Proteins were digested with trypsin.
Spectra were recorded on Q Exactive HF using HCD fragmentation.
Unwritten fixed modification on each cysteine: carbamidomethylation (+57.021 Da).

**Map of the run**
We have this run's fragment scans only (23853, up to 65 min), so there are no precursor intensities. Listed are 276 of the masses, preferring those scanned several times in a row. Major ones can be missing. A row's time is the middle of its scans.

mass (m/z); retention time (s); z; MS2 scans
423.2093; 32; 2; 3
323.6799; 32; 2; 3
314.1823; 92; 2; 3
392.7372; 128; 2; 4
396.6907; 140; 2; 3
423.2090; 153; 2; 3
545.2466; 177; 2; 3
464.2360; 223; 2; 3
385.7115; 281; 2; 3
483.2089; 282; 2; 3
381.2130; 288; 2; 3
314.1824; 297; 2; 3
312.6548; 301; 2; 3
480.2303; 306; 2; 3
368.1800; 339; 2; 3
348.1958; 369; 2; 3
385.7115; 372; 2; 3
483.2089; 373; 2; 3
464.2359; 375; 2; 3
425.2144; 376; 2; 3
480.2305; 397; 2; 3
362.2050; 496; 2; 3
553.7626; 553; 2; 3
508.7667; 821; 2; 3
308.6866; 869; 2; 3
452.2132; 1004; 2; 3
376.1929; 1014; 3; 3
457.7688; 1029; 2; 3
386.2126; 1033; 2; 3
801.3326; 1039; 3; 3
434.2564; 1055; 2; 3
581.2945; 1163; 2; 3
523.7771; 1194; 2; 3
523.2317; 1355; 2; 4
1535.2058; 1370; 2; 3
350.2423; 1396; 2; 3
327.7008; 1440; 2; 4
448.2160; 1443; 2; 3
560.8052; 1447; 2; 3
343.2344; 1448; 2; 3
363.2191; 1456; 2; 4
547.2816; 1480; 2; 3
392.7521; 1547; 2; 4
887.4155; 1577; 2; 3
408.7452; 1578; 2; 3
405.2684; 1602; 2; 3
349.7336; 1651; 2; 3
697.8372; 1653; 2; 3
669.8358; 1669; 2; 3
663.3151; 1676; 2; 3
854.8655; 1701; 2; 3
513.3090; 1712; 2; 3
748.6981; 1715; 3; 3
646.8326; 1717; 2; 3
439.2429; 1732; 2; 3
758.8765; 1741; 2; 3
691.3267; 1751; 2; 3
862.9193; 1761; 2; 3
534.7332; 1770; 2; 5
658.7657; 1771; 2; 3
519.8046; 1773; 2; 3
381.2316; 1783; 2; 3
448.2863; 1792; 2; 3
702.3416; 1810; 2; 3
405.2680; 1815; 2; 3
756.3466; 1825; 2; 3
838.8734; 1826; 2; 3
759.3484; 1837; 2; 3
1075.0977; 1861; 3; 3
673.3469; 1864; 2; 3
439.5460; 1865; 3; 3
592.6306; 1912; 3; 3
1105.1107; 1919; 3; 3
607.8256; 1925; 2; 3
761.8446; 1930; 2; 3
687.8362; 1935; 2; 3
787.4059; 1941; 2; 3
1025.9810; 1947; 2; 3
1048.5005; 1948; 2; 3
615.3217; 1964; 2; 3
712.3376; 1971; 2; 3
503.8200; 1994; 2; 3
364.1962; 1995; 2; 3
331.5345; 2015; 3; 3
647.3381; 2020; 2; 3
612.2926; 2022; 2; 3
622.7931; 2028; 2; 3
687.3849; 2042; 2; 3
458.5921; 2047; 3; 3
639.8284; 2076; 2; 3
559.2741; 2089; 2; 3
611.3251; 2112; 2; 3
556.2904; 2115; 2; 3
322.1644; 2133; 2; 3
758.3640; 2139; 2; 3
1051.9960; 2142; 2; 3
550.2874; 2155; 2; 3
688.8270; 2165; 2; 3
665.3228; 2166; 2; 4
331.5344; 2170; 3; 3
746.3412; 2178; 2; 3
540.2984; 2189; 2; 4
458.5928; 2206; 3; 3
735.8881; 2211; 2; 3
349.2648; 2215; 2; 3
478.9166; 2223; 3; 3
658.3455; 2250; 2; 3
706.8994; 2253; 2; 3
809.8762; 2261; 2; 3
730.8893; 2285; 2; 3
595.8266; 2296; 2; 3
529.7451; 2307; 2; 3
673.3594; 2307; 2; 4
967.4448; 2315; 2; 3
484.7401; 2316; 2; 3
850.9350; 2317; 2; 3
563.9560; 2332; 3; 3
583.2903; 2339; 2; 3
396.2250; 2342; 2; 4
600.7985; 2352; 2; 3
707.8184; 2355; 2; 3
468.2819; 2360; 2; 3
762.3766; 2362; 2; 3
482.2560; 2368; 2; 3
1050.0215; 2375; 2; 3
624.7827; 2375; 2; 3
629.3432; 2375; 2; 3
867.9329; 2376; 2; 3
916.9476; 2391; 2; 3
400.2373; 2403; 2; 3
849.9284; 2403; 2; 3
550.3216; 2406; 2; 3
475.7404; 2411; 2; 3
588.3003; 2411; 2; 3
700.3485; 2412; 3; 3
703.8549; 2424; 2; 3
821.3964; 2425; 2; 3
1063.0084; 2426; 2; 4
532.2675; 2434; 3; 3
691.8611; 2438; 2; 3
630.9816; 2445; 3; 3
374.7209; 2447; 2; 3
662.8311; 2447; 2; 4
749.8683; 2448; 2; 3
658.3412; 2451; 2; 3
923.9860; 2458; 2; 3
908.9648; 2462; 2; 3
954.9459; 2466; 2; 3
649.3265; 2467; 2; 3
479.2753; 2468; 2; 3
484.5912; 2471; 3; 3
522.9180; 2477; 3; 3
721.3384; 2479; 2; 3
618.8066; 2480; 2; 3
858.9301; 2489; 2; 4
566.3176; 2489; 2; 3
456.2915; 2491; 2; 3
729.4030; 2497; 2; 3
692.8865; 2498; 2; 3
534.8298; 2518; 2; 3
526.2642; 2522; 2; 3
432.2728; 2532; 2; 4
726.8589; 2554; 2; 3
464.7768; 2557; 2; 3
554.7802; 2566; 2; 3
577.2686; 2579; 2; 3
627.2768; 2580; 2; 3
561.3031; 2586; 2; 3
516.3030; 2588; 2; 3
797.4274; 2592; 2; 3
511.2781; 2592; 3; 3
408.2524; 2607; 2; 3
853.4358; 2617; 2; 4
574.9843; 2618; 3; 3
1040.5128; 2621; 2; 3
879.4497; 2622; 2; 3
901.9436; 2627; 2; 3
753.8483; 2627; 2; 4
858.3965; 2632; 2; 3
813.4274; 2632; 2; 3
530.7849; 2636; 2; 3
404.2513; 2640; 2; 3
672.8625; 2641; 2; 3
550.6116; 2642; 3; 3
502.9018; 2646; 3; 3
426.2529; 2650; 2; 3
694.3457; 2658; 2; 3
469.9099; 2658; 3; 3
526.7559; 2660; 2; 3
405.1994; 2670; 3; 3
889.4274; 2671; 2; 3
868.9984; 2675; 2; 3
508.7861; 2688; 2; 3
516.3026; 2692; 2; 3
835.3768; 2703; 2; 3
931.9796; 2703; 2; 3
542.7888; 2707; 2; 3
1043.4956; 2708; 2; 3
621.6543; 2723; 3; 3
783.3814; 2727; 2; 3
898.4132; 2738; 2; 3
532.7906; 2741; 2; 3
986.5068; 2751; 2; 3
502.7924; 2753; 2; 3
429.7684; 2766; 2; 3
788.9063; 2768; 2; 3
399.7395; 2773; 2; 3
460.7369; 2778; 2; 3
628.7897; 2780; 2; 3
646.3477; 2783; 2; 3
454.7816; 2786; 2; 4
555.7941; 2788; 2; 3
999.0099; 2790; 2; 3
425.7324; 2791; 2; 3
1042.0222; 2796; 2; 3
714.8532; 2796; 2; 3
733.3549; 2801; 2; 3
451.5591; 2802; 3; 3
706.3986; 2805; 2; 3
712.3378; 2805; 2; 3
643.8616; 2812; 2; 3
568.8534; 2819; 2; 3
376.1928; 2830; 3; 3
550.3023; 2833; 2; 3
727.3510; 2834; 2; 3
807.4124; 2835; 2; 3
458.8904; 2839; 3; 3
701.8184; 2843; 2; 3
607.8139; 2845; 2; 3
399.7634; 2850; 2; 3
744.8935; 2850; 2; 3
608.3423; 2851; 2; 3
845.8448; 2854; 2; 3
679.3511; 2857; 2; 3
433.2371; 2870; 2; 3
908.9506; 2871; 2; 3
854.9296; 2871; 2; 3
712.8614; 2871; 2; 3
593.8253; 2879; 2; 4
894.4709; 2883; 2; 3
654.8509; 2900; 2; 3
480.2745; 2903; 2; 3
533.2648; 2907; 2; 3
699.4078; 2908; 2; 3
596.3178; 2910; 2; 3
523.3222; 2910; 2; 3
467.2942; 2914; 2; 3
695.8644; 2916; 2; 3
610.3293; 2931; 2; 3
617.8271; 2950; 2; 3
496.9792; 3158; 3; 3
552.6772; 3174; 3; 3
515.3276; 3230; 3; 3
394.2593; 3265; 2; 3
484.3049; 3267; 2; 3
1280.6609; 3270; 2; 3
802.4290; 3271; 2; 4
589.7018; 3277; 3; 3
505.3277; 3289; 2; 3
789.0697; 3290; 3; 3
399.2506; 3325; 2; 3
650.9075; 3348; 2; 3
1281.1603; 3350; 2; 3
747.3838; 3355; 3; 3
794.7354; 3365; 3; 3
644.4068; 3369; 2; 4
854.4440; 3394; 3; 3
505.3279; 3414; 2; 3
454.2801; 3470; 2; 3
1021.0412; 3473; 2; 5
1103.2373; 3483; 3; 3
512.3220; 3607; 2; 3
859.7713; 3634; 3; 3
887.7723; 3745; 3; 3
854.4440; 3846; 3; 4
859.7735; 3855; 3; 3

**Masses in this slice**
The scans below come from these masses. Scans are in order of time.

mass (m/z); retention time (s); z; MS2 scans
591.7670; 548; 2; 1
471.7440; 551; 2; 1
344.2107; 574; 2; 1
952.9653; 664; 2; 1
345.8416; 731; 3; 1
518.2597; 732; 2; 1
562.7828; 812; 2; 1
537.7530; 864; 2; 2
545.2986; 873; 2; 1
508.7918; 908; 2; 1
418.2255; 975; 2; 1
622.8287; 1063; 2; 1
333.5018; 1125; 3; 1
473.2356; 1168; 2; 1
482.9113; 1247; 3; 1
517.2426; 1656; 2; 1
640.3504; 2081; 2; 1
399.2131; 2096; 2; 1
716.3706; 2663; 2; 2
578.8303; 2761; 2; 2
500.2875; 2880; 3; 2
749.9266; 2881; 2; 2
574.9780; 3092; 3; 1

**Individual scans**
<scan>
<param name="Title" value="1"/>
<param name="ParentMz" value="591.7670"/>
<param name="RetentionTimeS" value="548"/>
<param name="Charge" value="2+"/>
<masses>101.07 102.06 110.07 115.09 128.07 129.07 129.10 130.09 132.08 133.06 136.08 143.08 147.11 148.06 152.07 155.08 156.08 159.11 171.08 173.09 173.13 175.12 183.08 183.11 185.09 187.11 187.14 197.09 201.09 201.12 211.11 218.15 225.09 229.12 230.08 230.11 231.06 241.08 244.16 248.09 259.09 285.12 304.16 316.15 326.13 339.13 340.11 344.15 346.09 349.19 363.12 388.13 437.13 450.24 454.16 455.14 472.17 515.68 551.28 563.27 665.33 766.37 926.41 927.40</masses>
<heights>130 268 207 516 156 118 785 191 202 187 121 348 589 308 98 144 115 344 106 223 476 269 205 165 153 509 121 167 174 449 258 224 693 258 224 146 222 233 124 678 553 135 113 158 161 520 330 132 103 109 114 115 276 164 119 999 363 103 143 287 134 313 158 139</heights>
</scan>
Explained peaks: y1 147.11, y2 218.15, y3 349.19, y4 450.24, y5 551.28, y6 665.33, y7 766.37, y8 926.41, b2 143.08, y1-H2O 129.10, y1-NH3 130.09, y2-NH3 201.12, a2 115.09
Ranking:
* AANCTNTTMAK	99%

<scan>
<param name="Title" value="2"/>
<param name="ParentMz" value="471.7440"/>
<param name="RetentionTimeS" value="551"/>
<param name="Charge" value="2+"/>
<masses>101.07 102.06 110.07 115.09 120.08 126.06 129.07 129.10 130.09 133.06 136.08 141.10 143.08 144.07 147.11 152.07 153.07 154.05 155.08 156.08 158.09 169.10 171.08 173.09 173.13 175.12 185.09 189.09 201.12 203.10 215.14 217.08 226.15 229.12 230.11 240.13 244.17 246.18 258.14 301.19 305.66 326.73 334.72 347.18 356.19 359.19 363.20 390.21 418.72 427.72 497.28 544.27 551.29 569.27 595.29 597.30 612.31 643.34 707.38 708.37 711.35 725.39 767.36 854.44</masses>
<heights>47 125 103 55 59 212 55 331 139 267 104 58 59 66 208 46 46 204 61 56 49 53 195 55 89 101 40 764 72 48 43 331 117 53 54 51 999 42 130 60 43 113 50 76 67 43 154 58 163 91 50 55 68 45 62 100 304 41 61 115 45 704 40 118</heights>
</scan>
Explained peaks: y1 133.06, b5^2 305.66, b6 711.35, b6^2 356.19, b6-H2O^2 347.18, immonium H 110.07
Ranking:
* KCHIATVN	40%
* something unlisted	60%

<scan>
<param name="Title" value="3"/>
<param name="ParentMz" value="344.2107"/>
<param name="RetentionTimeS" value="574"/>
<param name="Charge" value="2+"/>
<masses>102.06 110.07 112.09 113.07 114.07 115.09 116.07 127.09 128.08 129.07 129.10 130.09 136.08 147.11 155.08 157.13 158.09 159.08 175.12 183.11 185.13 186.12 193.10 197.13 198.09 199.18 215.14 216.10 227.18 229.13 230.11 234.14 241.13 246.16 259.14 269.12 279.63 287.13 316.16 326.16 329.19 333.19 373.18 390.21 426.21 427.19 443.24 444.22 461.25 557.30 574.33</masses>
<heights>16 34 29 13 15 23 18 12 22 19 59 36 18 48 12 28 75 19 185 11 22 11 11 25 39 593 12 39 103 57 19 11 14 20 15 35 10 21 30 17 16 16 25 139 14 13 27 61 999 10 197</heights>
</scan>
Explained peaks: y1 175.12, y2 246.16, y3 333.19, y4 390.21, y5 461.25, y6 574.33, b2 227.18, y1-NH3 158.09, y2-NH3 229.13, y3-NH3 316.16, y4-NH3 373.18, y5-H2O 443.24, y5-NH3 444.22, y6-NH3 557.30, a2 199.18, internal AG 129.07, internal IA-CO 157.13, internal SA 159.08, internal IA 185.13, internal AGS-H2O 198.09, internal AGS 216.10, internal AGSA 287.13, immonium R-NH3 112.09
Ranking:
* IIAGSAR	99%

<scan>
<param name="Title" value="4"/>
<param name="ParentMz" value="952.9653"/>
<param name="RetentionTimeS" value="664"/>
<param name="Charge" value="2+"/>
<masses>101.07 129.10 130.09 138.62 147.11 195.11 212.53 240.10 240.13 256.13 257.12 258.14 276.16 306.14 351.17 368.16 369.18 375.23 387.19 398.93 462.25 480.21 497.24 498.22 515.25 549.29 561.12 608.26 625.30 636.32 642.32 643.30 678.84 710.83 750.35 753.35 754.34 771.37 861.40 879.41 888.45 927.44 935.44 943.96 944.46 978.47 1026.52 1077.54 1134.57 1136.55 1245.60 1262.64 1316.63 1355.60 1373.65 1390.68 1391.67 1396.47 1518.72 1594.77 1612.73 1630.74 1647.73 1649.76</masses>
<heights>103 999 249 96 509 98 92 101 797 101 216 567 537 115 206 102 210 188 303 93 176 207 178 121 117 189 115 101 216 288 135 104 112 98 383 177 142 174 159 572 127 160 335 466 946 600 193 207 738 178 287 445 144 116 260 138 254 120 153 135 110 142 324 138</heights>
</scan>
Explained peaks: y1 147.11, y2 276.16, y3 375.23, y4 462.25, y5 549.29, y6 636.32, y7 750.35, y8 879.41, y9 978.47, y10 1077.54, y11 1134.57, y12 1262.64, y13 1390.68, y14 1518.72, y16^2 888.45, b2 258.14, b3 387.19, b4 515.25, b5 643.30, b6 771.37, b8 927.44, b9 1026.52, y1-H2O 129.10, y1-NH3 130.09, y8-H2O 861.40, y12-NH3 1245.60, y13-NH3 1373.65, y15-NH3 1630.74, b2-H2O 240.13, b3-H2O 369.18, b4-H2O 497.24, b4-NH3 498.22, b5-H2O 625.30, b6-H2O 753.35, b6-NH3 754.34, b15-NH3 1612.73, precursor-H2O^2 943.96, precursor-NH3^2 944.46, internal QQ 257.12, immonium Q 101.07
Ranking:
* EKEQQQGVVENSSSVEK	99%

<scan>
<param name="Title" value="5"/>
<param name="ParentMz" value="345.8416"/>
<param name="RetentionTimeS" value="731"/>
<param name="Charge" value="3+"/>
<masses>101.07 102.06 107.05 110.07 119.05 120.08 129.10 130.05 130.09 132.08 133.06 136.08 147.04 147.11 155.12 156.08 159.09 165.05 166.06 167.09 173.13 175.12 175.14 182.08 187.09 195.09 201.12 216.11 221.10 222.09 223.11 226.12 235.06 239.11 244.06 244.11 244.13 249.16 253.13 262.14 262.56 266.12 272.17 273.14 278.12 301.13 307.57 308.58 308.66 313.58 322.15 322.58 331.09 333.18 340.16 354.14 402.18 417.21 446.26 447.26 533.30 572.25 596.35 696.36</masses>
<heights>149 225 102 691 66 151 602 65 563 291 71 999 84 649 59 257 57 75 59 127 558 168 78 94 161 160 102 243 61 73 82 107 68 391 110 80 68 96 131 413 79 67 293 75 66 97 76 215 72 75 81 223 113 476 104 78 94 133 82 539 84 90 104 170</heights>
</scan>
Explained peaks: y1 147.11, y2 262.14, y3 333.18, y3^2 167.09, y4 446.26, y5 533.30, y6 696.36, y7^2 417.21, b3 340.16, y1-H2O 129.10, y1-NH3 130.09, y2-H2O 244.13, b3-H2O 322.15, b5-H2O 572.25, internal THY 402.18, immonium H 110.07, immonium Y 136.08
Ranking:
* TTHYSIADK	99%

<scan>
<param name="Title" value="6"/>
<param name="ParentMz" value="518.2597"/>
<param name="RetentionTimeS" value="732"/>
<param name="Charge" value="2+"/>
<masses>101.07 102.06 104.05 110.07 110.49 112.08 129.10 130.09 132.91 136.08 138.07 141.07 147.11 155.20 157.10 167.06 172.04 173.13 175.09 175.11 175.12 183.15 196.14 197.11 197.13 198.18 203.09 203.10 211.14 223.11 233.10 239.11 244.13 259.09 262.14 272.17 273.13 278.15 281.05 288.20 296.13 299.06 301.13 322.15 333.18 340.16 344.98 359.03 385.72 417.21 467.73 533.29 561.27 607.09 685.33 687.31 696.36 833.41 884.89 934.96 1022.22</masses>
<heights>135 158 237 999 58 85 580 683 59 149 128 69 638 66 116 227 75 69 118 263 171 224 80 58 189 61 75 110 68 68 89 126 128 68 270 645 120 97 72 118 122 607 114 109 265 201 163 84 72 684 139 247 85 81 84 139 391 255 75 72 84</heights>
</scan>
Same neutral mass as scan 5, in a different charge state and at about the same time. Recurring here: that scan's b3, y1, y2, y3, y5, y6 and y7^2.
Explained peaks: y1 147.11, y2 262.14, y3 333.18, y5 533.29, y6 696.36, y7 833.41, y7^2 417.21, y8^2 467.73, b2 203.10, b3 340.16, y1-H2O 129.10, y1-NH3 130.09, y2-H2O 244.13, b3-H2O 322.15, b6-H2O 685.33, a2 175.11, internal TH 239.11, internal HY-CO 273.13, internal HY 301.13, immonium H 110.07, immonium Y 136.08
Ranking:
* TTHYSIADK	99%

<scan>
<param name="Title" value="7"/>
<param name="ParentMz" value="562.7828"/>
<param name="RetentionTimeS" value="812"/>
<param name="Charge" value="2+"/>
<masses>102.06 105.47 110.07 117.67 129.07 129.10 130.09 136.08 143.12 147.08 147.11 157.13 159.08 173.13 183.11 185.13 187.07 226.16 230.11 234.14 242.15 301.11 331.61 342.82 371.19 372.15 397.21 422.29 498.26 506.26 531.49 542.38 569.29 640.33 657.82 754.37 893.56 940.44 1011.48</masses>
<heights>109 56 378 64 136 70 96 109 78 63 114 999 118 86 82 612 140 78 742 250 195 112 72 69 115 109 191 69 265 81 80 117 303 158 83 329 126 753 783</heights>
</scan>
Explained peaks: y1 147.11, y2 234.14, y3 397.21, y4 498.26, y5 569.29, y6 640.33, y7 754.37, y9 940.44, y10 1011.48, b2 185.13, b3 242.15, b4 371.19, y1-H2O 129.10, y1-NH3 130.09, a2 157.13, internal AG 129.07, internal GE-CO 159.08, internal GE 187.07, internal GEN 301.11, internal AGEN 372.15, immonium E 102.06, immonium Y 136.08
Ranking:
* IAGENAATYSK	99%

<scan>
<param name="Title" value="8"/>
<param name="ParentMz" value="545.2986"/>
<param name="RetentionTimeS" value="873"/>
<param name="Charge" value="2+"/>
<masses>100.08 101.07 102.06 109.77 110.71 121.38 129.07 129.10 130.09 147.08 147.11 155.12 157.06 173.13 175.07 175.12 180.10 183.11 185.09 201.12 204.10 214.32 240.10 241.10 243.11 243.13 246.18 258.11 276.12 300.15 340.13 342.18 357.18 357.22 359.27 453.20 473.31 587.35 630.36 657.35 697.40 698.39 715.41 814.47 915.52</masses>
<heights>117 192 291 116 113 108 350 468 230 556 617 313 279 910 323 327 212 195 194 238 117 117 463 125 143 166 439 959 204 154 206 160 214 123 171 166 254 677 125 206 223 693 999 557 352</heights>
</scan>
Explained peaks: y1 147.11, y2 246.18, y3 359.27, y5 473.31, y6 587.35, y7 715.41, y8 814.47, y9 915.52, b2 175.07, b3 276.12, y1-H2O 129.10, y1-NH3 130.09, y7-NH3 698.39, b2-H2O 157.06, b3-H2O 258.11, b4-H2O 357.18, a2 147.08, internal TV-CO 173.13, internal TV-H2O 183.11, internal TV 201.12, internal QN 243.11, internal VQN 342.18, immonium Q 101.07
Ranking:
* SSTVQNGGLVK	99%

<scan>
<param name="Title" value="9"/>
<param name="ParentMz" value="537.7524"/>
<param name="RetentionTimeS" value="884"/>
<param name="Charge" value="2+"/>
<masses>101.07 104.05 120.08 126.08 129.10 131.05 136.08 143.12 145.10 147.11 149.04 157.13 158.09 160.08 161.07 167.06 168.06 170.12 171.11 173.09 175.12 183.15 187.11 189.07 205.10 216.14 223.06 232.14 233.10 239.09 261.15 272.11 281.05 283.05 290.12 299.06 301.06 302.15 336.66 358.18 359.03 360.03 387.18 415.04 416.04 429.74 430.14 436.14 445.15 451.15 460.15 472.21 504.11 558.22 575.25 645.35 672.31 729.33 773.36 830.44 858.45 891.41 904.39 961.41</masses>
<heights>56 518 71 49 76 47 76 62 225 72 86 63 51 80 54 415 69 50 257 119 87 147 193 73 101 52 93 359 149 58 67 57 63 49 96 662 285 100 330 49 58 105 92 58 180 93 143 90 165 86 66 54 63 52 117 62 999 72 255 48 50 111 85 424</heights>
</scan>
Explained peaks: y1 175.12, y2 232.14, y5 575.25, y6 672.31, y6^2 336.66, y7 773.36, y7^2 387.18, y8 904.39, y9 961.41, b2 171.11, b3 302.15, y1-NH3 158.09, y5-NH3 558.22, y9-H2O^2 472.21, a2 143.12, internal GM-CO 161.07, internal GM 189.07, internal MT-CO 205.10, internal MT 233.10, internal GMT-H2O 272.11, internal GMT 290.12, immonium M 104.05
Ranking:
* IGMTPNNDGR	99%

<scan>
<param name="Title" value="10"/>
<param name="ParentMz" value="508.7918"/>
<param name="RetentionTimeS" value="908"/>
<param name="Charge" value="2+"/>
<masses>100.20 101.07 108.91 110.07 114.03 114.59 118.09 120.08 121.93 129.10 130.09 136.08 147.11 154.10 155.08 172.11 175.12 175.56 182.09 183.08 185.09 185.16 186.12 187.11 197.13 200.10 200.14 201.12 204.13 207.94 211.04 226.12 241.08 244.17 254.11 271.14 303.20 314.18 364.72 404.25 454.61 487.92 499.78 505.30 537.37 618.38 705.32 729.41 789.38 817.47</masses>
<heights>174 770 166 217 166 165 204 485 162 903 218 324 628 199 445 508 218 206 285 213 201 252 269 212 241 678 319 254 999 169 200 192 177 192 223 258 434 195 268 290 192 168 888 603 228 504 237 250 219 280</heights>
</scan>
Explained peaks: y1 147.11, y2 204.13, y3 303.20, y4 404.25, y5 505.30, y6 618.38, y8 817.47, b2 200.10, b3 271.14, y1-H2O 129.10, y1-NH3 130.09, y2-H2O 186.12, y2-NH3 187.11, y7-NH3 729.41, y7-H2O^2 364.72, b2-H2O 182.09, b2-NH3 183.08, b3-NH3 254.11, a1 101.07, a2 172.11, precursor-H2O^2 499.78, internal TV 201.12
Ranking:
* QAAQLTTVGK	99%

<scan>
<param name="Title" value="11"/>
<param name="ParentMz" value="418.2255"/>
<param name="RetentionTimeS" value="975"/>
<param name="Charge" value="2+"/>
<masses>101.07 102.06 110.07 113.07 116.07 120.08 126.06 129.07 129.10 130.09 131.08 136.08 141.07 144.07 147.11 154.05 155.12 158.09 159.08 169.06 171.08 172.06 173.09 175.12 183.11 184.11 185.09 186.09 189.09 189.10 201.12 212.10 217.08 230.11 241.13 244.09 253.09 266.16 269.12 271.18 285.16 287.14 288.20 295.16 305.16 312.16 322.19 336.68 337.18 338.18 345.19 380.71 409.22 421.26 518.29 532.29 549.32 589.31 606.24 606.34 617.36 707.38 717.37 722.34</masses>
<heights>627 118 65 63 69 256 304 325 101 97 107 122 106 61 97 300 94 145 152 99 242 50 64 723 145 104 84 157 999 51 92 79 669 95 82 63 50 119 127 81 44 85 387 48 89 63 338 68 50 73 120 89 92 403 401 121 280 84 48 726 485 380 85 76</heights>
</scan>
Explained peaks: y1 175.12, y2 322.19, y3 421.26, y4 549.32, y5 606.34, y6 707.38, b2 129.07, b3 230.11, b4 287.14, y1-NH3 158.09, y2-NH3 305.16, y4-NH3 532.29, y5-NH3 589.31, y5-NH3^2 295.16, y6-H2O^2 345.19, y7-H2O^2 380.71, b3-H2O 212.10, b4-H2O 269.12, a2 101.07, precursor-H2O^2 409.22, internal TG-CO 131.08, internal TG-H2O 141.07, internal TG 159.08, internal AT 173.09, internal GQ 186.09, internal GQV 285.16, immonium F 120.08
Ranking:
* GATGQVFR	99%

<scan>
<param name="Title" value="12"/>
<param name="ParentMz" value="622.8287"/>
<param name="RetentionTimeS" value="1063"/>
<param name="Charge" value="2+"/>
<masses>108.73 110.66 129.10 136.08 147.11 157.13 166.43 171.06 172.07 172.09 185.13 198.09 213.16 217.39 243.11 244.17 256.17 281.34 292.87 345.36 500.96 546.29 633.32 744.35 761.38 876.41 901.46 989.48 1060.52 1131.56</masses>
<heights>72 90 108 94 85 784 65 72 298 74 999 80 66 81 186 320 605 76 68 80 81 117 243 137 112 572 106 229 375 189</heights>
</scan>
Explained peaks: y1 147.11, y2 244.17, y6 546.29, y7 633.32, y8 761.38, y9 876.41, y10 989.48, y11 1060.52, y12 1131.56, b2 185.13, b3 256.17, y1-H2O 129.10, y8-NH3 744.35, a2 157.13
Ranking:
* IAALDQSGGSTPK	99%

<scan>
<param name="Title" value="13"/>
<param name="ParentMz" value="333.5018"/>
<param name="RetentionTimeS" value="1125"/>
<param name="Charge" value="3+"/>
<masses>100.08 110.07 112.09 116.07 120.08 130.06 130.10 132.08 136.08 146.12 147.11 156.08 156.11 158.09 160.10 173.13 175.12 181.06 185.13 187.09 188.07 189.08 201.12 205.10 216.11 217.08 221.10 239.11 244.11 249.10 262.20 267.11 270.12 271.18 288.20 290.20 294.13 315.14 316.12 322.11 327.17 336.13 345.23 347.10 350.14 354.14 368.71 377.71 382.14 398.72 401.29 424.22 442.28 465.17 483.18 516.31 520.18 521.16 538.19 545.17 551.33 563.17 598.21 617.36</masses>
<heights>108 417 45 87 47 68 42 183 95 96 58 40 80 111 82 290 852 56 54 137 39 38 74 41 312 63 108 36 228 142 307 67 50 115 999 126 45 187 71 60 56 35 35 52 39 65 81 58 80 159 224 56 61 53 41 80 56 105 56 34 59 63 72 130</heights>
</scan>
Explained peaks: y1 175.12, y2 288.20, y3 401.29, y4 516.31, y5 617.36, y6^2 377.71, b3 382.14, b4 483.18, b5 598.21, y1-NH3 158.09, y2-NH3 271.18, y6-H2O^2 368.71, b4-H2O 465.17, a2 217.08, a3 354.14, internal HT-H2O 221.10, internal HT 239.11, internal EH-H2O 249.10, internal EH 267.11, immonium H 110.07, immonium R-NH3 112.09
Ranking:
* DEHTDLLR	99%

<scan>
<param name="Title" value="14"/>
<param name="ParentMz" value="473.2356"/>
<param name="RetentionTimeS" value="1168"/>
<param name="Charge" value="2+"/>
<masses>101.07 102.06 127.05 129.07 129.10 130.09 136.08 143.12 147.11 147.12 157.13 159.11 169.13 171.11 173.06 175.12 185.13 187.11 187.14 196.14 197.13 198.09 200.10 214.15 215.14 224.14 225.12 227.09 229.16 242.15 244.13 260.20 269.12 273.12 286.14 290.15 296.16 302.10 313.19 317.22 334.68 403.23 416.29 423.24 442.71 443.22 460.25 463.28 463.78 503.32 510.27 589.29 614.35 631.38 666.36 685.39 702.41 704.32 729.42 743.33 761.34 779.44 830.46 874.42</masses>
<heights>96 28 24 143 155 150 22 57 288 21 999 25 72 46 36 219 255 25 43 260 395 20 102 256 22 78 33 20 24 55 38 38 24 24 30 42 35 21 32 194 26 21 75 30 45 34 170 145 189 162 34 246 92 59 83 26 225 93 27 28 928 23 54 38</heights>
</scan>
Explained peaks: y1 175.12, y2 290.15, y3 403.23, y4 460.25, y5 589.29, y6 704.32, y7 761.34, y8 874.42, b2 185.13, b3 242.15, y2-NH3 273.12, y7-H2O 743.33, b3-H2O 224.14, a2 157.13, a3 214.15, internal LG-CO 143.12, internal LG 171.11, internal GD 173.06, internal LGD 286.14, internal GDE 302.10, immonium E 102.06
Ranking:
* ALGDEGLDR	99%
Another precursor seems to contribute: QIAQSVGIK, 2+, precursor 472.28. Ions: y1 147.11, y2 260.20, b3 313.19, y3 317.22, y4 416.29, y5 503.32, y6 631.38, y7 702.41

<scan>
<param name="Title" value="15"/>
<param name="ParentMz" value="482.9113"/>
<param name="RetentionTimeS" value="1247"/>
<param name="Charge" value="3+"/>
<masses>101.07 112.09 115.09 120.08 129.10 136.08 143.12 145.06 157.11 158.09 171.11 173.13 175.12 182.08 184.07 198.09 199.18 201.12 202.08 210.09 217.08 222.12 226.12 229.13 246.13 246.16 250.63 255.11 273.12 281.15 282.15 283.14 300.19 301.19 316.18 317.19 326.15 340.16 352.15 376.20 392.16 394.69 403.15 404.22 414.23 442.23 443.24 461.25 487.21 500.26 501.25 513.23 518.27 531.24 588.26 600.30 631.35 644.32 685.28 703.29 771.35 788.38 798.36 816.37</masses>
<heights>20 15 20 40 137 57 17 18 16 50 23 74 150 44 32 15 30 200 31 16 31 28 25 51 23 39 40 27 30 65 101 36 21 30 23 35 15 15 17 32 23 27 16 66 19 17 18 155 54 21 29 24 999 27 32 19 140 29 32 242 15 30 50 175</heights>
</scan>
Explained peaks: y1 175.12, y2 246.16, y3 317.19, y4 404.22, y5 461.25, y6 518.27, y7 631.35, y7^2 316.18, b5 487.21, b6 588.26, b7 703.29, b7^2 352.15, b8 816.37, y1-H2O 157.11, y1-NH3 158.09, y2-NH3 229.13, y5-H2O 443.24, y5-H2O^2 222.12, y6-H2O 500.26, y6-NH3 501.25, y6-H2O^2 250.63, b3-H2O 283.14, b4-H2O 340.16, b7-H2O 685.28, b8-H2O 798.36, a2 145.06, a8 788.38, internal LG-CO 143.12, internal LG 171.11, internal GGS-H2O 184.07, internal GGS 202.08, internal TD 217.08, internal GGSA 273.12, immonium R-NH3 112.09
Ranking:
* GDKGETDLLGGSAAR	99%

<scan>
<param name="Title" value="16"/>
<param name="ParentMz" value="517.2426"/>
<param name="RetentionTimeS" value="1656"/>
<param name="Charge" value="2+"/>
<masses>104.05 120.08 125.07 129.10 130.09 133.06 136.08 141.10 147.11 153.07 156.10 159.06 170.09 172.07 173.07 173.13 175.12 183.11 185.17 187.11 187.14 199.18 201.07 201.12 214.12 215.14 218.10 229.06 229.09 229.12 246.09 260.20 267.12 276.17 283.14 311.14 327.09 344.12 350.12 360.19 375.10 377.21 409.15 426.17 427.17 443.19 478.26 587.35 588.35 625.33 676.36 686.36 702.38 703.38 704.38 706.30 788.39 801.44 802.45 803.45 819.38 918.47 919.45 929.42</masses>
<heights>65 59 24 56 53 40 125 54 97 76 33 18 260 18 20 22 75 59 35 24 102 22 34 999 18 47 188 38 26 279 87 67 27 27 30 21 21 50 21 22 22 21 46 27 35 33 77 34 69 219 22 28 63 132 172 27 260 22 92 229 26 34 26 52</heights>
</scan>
Explained peaks: y1 175.12, y2 276.17, y3 377.21, y4 478.26, y5 625.33, y6 788.39, b2 246.09, b3 409.15, y3-NH3 360.19, b2-NH3 229.06, a2 218.10, immonium M 104.05, immonium F 120.08, immonium Y 136.08
Ranking:
* NMYFTTTR	99%

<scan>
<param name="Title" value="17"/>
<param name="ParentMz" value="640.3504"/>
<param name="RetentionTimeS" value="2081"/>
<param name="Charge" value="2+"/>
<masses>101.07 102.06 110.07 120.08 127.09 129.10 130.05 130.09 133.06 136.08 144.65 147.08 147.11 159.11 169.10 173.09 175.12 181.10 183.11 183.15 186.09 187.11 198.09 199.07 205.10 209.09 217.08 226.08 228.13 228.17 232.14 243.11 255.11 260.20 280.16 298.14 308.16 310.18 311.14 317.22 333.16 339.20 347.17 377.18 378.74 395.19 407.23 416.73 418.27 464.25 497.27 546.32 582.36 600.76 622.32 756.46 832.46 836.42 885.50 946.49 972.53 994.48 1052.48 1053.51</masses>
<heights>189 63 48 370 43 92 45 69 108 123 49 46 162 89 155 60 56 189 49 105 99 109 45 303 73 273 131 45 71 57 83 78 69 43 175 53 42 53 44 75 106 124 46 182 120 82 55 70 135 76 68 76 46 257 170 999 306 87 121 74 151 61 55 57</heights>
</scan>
Explained peaks: y1 147.11, y2 260.20, y3 317.22, y4 418.27, y5 546.32, y7 756.46, y7^2 378.74, y8 885.50, y9 972.53, b2 209.09, b3 308.16, b4 395.19, y1-H2O 129.10, y1-NH3 130.09, b4-H2O 377.18, a2 181.10, a3 280.16, internal PLQ 339.20, internal PLQTG 497.27, immonium Q 101.07, immonium E 102.06
Ranking:
* (pyro)-QPVSEPLQTGIK	99%

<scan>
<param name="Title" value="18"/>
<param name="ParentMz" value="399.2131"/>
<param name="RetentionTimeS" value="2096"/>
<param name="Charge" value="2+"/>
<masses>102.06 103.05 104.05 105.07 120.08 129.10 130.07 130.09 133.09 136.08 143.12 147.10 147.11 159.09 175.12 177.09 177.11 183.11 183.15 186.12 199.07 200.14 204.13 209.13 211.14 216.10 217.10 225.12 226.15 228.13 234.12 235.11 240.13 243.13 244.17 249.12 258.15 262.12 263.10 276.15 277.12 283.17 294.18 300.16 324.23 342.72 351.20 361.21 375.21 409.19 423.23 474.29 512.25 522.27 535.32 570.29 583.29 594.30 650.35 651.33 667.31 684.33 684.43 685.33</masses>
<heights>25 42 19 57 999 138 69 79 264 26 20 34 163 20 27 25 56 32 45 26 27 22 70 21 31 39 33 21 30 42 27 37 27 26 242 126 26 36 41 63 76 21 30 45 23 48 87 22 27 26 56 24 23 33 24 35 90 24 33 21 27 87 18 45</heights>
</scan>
Explained peaks: y1 147.11, y2 204.13, y3 351.20, y5 535.32, y6 650.35, b2 263.10, b5 594.30, y1-H2O 129.10, y1-NH3 130.09, y2-H2O 186.12, a2 235.11, internal DAI 300.16, immonium F 120.08
Ranking:
* FDAIFGK	95%

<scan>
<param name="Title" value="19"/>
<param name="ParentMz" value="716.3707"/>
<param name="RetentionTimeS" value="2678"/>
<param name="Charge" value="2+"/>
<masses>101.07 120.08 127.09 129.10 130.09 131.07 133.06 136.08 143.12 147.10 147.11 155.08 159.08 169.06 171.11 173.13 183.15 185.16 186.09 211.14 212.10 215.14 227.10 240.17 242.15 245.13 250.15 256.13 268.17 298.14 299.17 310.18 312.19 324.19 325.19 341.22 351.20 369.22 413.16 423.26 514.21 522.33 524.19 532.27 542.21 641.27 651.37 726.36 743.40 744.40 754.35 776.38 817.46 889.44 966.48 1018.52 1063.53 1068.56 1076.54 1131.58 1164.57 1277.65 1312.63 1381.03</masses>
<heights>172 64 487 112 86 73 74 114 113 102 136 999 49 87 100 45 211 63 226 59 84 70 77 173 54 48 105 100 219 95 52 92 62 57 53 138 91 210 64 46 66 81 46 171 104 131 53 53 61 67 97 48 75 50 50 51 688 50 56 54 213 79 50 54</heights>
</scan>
Explained peaks: y1 147.11, y2 310.18, y3 423.26, y4 522.33, y5 651.37, y8 966.48, y9 1063.53, y9^2 532.27, y10 1164.57, y11 1277.65, b2 155.08, b3 268.17, b4 369.22, y1-H2O 129.10, y1-NH3 130.09, b3-H2O 250.15, b4-H2O 351.20, a2 127.09, a3 240.17, a4 341.22, internal PI-CO 183.15, internal PI 211.14, internal IT 215.14, internal PE 227.10, internal PEA 298.14, internal PEAD 413.16, internal PEADE 542.21, internal PEADEV 641.27, immonium Y 136.08
Ranking:
* GPITPEADEVLYK	99%

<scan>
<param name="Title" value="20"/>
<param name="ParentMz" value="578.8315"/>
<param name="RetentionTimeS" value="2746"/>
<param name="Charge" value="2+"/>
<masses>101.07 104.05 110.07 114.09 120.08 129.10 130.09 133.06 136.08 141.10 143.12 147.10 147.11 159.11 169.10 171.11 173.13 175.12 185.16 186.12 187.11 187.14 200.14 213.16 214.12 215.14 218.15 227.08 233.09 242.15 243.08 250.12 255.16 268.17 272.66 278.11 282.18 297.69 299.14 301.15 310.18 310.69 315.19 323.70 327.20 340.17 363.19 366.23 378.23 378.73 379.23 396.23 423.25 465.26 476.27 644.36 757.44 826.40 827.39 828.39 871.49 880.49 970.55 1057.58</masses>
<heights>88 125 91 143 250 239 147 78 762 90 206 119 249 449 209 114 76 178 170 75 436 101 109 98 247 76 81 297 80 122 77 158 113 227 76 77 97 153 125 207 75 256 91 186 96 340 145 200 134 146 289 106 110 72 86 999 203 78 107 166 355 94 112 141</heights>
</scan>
Explained peaks: y1 147.11, y3 363.19, y4 476.27, y6 644.36, y7 757.44, y8 871.49, y9 970.55, y10 1057.58, b2 187.11, y1-H2O 129.10, y1-NH3 130.09, b2-H2O 169.10, b3-H2O 268.17, a2 159.11, internal LPA 282.18, internal SVN 301.15, internal VNL 327.20
Ranking:
* VSVNLPALSEK	99%

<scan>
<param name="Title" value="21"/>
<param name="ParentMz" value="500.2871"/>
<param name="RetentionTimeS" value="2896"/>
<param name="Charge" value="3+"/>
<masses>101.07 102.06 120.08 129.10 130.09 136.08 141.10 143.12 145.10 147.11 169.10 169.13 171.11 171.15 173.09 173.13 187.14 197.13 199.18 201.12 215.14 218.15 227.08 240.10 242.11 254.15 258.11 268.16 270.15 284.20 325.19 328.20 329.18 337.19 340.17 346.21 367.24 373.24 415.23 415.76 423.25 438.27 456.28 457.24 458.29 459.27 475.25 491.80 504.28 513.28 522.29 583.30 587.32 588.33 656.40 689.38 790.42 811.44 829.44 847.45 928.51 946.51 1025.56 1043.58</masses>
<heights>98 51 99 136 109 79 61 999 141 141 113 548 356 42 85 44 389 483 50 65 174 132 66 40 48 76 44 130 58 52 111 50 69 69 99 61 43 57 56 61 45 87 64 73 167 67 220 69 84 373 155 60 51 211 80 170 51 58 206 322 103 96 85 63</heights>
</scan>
Explained peaks: y1 147.11, y2 218.15, y3 346.21, y4 475.25, y5 588.33, y6 689.38, y7 790.42, y8 847.45, y9 946.51, y10 1043.58, y10^2 522.29, b2 171.11, b3 284.20, b5 456.28, y1-H2O 129.10, y1-NH3 130.09, y2-NH3 201.12, y3-H2O 328.20, y3-NH3 329.18, y4-H2O 457.24, y8-H2O 829.44, y8-H2O^2 415.23, y9-H2O 928.51, y10-H2O 1025.56, y10-H2O^2 513.28, b4-H2O 367.24, b5-H2O 438.27, a2 143.12, internal AP-CO 141.10, internal TA-CO 145.10, internal AP 169.10, internal PV-CO 169.13, internal TA 173.09, internal IT-CO 187.14, internal PV 197.13, internal IT 215.14, internal EQ-H2O 240.10, internal PVG 254.15, internal EQ 258.11, internal APV 268.16, internal TAP 270.15, internal APVG 325.19, immonium Q 101.07, immonium E 102.06
Ranking:
* GLITAPVGTTLEQAK	99%

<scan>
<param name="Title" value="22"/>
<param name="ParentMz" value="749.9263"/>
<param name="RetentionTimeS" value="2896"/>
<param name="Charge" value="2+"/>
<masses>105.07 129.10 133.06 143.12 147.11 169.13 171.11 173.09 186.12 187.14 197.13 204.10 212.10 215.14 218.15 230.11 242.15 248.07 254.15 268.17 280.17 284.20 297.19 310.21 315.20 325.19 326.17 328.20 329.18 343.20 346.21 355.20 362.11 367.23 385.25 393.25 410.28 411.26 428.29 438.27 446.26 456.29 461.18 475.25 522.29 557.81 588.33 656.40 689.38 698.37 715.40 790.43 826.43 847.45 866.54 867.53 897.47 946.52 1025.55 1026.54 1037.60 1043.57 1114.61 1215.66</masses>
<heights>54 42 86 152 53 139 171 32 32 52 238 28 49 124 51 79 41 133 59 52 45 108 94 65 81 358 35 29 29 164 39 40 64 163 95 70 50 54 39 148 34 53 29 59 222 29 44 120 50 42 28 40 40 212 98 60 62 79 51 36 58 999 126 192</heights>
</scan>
Same neutral mass as scan 21, in a different charge state and at about the same time. Recurring here: that scan's y4, y5, y6, y7, y8, y9, y10 and y10^2.
Explained peaks: y1 147.11, y2 218.15, y3 346.21, y4 475.25, y5 588.33, y6 689.38, y7 790.43, y8 847.45, y9 946.52, y10 1043.57, y10^2 522.29, y11 1114.61, y11^2 557.81, y12 1215.66, b2 171.11, b3 284.20, b4 385.25, y1-H2O 129.10, y3-H2O 328.20, y3-NH3 329.18, y10-H2O 1025.55, y10-NH3 1026.54, b4-H2O 367.23, b5-H2O 438.27, a2 143.12, internal PV-CO 169.13, internal TA 173.09, internal IT-CO 187.14, internal PV 197.13, internal IT 215.14, internal PVG 254.15, internal APV 268.17, internal APVG 325.19, internal PVGT 355.20
Ranking:
* GLITAPVGTTLEQAK	99%

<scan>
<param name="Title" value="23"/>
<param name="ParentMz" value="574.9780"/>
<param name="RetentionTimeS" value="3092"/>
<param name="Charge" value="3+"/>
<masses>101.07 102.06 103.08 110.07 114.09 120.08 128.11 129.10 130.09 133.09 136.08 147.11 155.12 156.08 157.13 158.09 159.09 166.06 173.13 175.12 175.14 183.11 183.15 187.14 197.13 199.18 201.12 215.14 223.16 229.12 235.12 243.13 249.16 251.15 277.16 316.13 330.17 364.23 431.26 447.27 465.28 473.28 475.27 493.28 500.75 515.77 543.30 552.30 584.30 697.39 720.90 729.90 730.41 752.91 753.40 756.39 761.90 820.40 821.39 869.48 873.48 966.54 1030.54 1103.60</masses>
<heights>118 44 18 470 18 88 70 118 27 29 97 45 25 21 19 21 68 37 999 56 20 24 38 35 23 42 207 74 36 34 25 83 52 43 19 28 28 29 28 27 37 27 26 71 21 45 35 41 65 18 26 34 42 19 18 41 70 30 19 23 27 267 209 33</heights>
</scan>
Explained peaks: y1 175.12, y4 473.28, y7 820.40, y9 1030.54, y9^2 515.77, y10^2 584.30, y12^2 697.39, y13^2 761.90, b2 201.12, b3 330.17, y1-NH3 158.09, y7-CH4SO 756.39, y8-CH4SO 869.48, y9-CH4SO 966.54, y13-CH4SO^2 729.90, y13-H2O^2 752.91, y13-NH3^2 753.40, b2-H2O 183.11, b10-H2O 1103.60, b10-H2O^2 552.30, a2 173.13, internal EL-CO 215.14, internal IH-CO 223.16, internal VE 229.12, internal HP 235.12, internal EL 243.13, internal IH 251.15, internal LIH 364.23, internal ELIH 493.28, immonium Q 101.07, immonium E 102.06, immonium H 110.07
Ranking:
* TVELIHPIAM(ox)EQGLR	99%

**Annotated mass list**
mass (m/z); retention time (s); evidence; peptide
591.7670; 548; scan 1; AANCTNTTMAK
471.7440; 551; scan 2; KCHIATVN (only a guess)
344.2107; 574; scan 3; IIAGSAR
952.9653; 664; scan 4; EKEQQQGVVENSSSVEK
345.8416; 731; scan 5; TTHYSIADK
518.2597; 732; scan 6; TTHYSIADK
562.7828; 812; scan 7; IAGENAATYSK
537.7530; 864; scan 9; IGMTPNNDGR
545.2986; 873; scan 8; SSTVQNGGLVK
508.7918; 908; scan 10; QAAQLTTVGK
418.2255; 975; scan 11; GATGQVFR
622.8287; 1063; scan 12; IAALDQSGGSTPK
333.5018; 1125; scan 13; DEHTDLLR
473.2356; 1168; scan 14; ALGDEGLDR
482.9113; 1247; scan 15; GDKGETDLLGGSAAR
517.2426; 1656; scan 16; NMYFTTTR
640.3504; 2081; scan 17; (pyro)-QPVSEPLQTGIK
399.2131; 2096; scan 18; FDAIFGK
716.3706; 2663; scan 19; GPITPEADEVLYK
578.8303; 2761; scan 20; VSVNLPALSEK
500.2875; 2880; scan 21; GLITAPVGTTLEQAK
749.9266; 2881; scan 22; GLITAPVGTTLEQAK
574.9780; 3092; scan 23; TVELIHPIAM(ox)EQGLR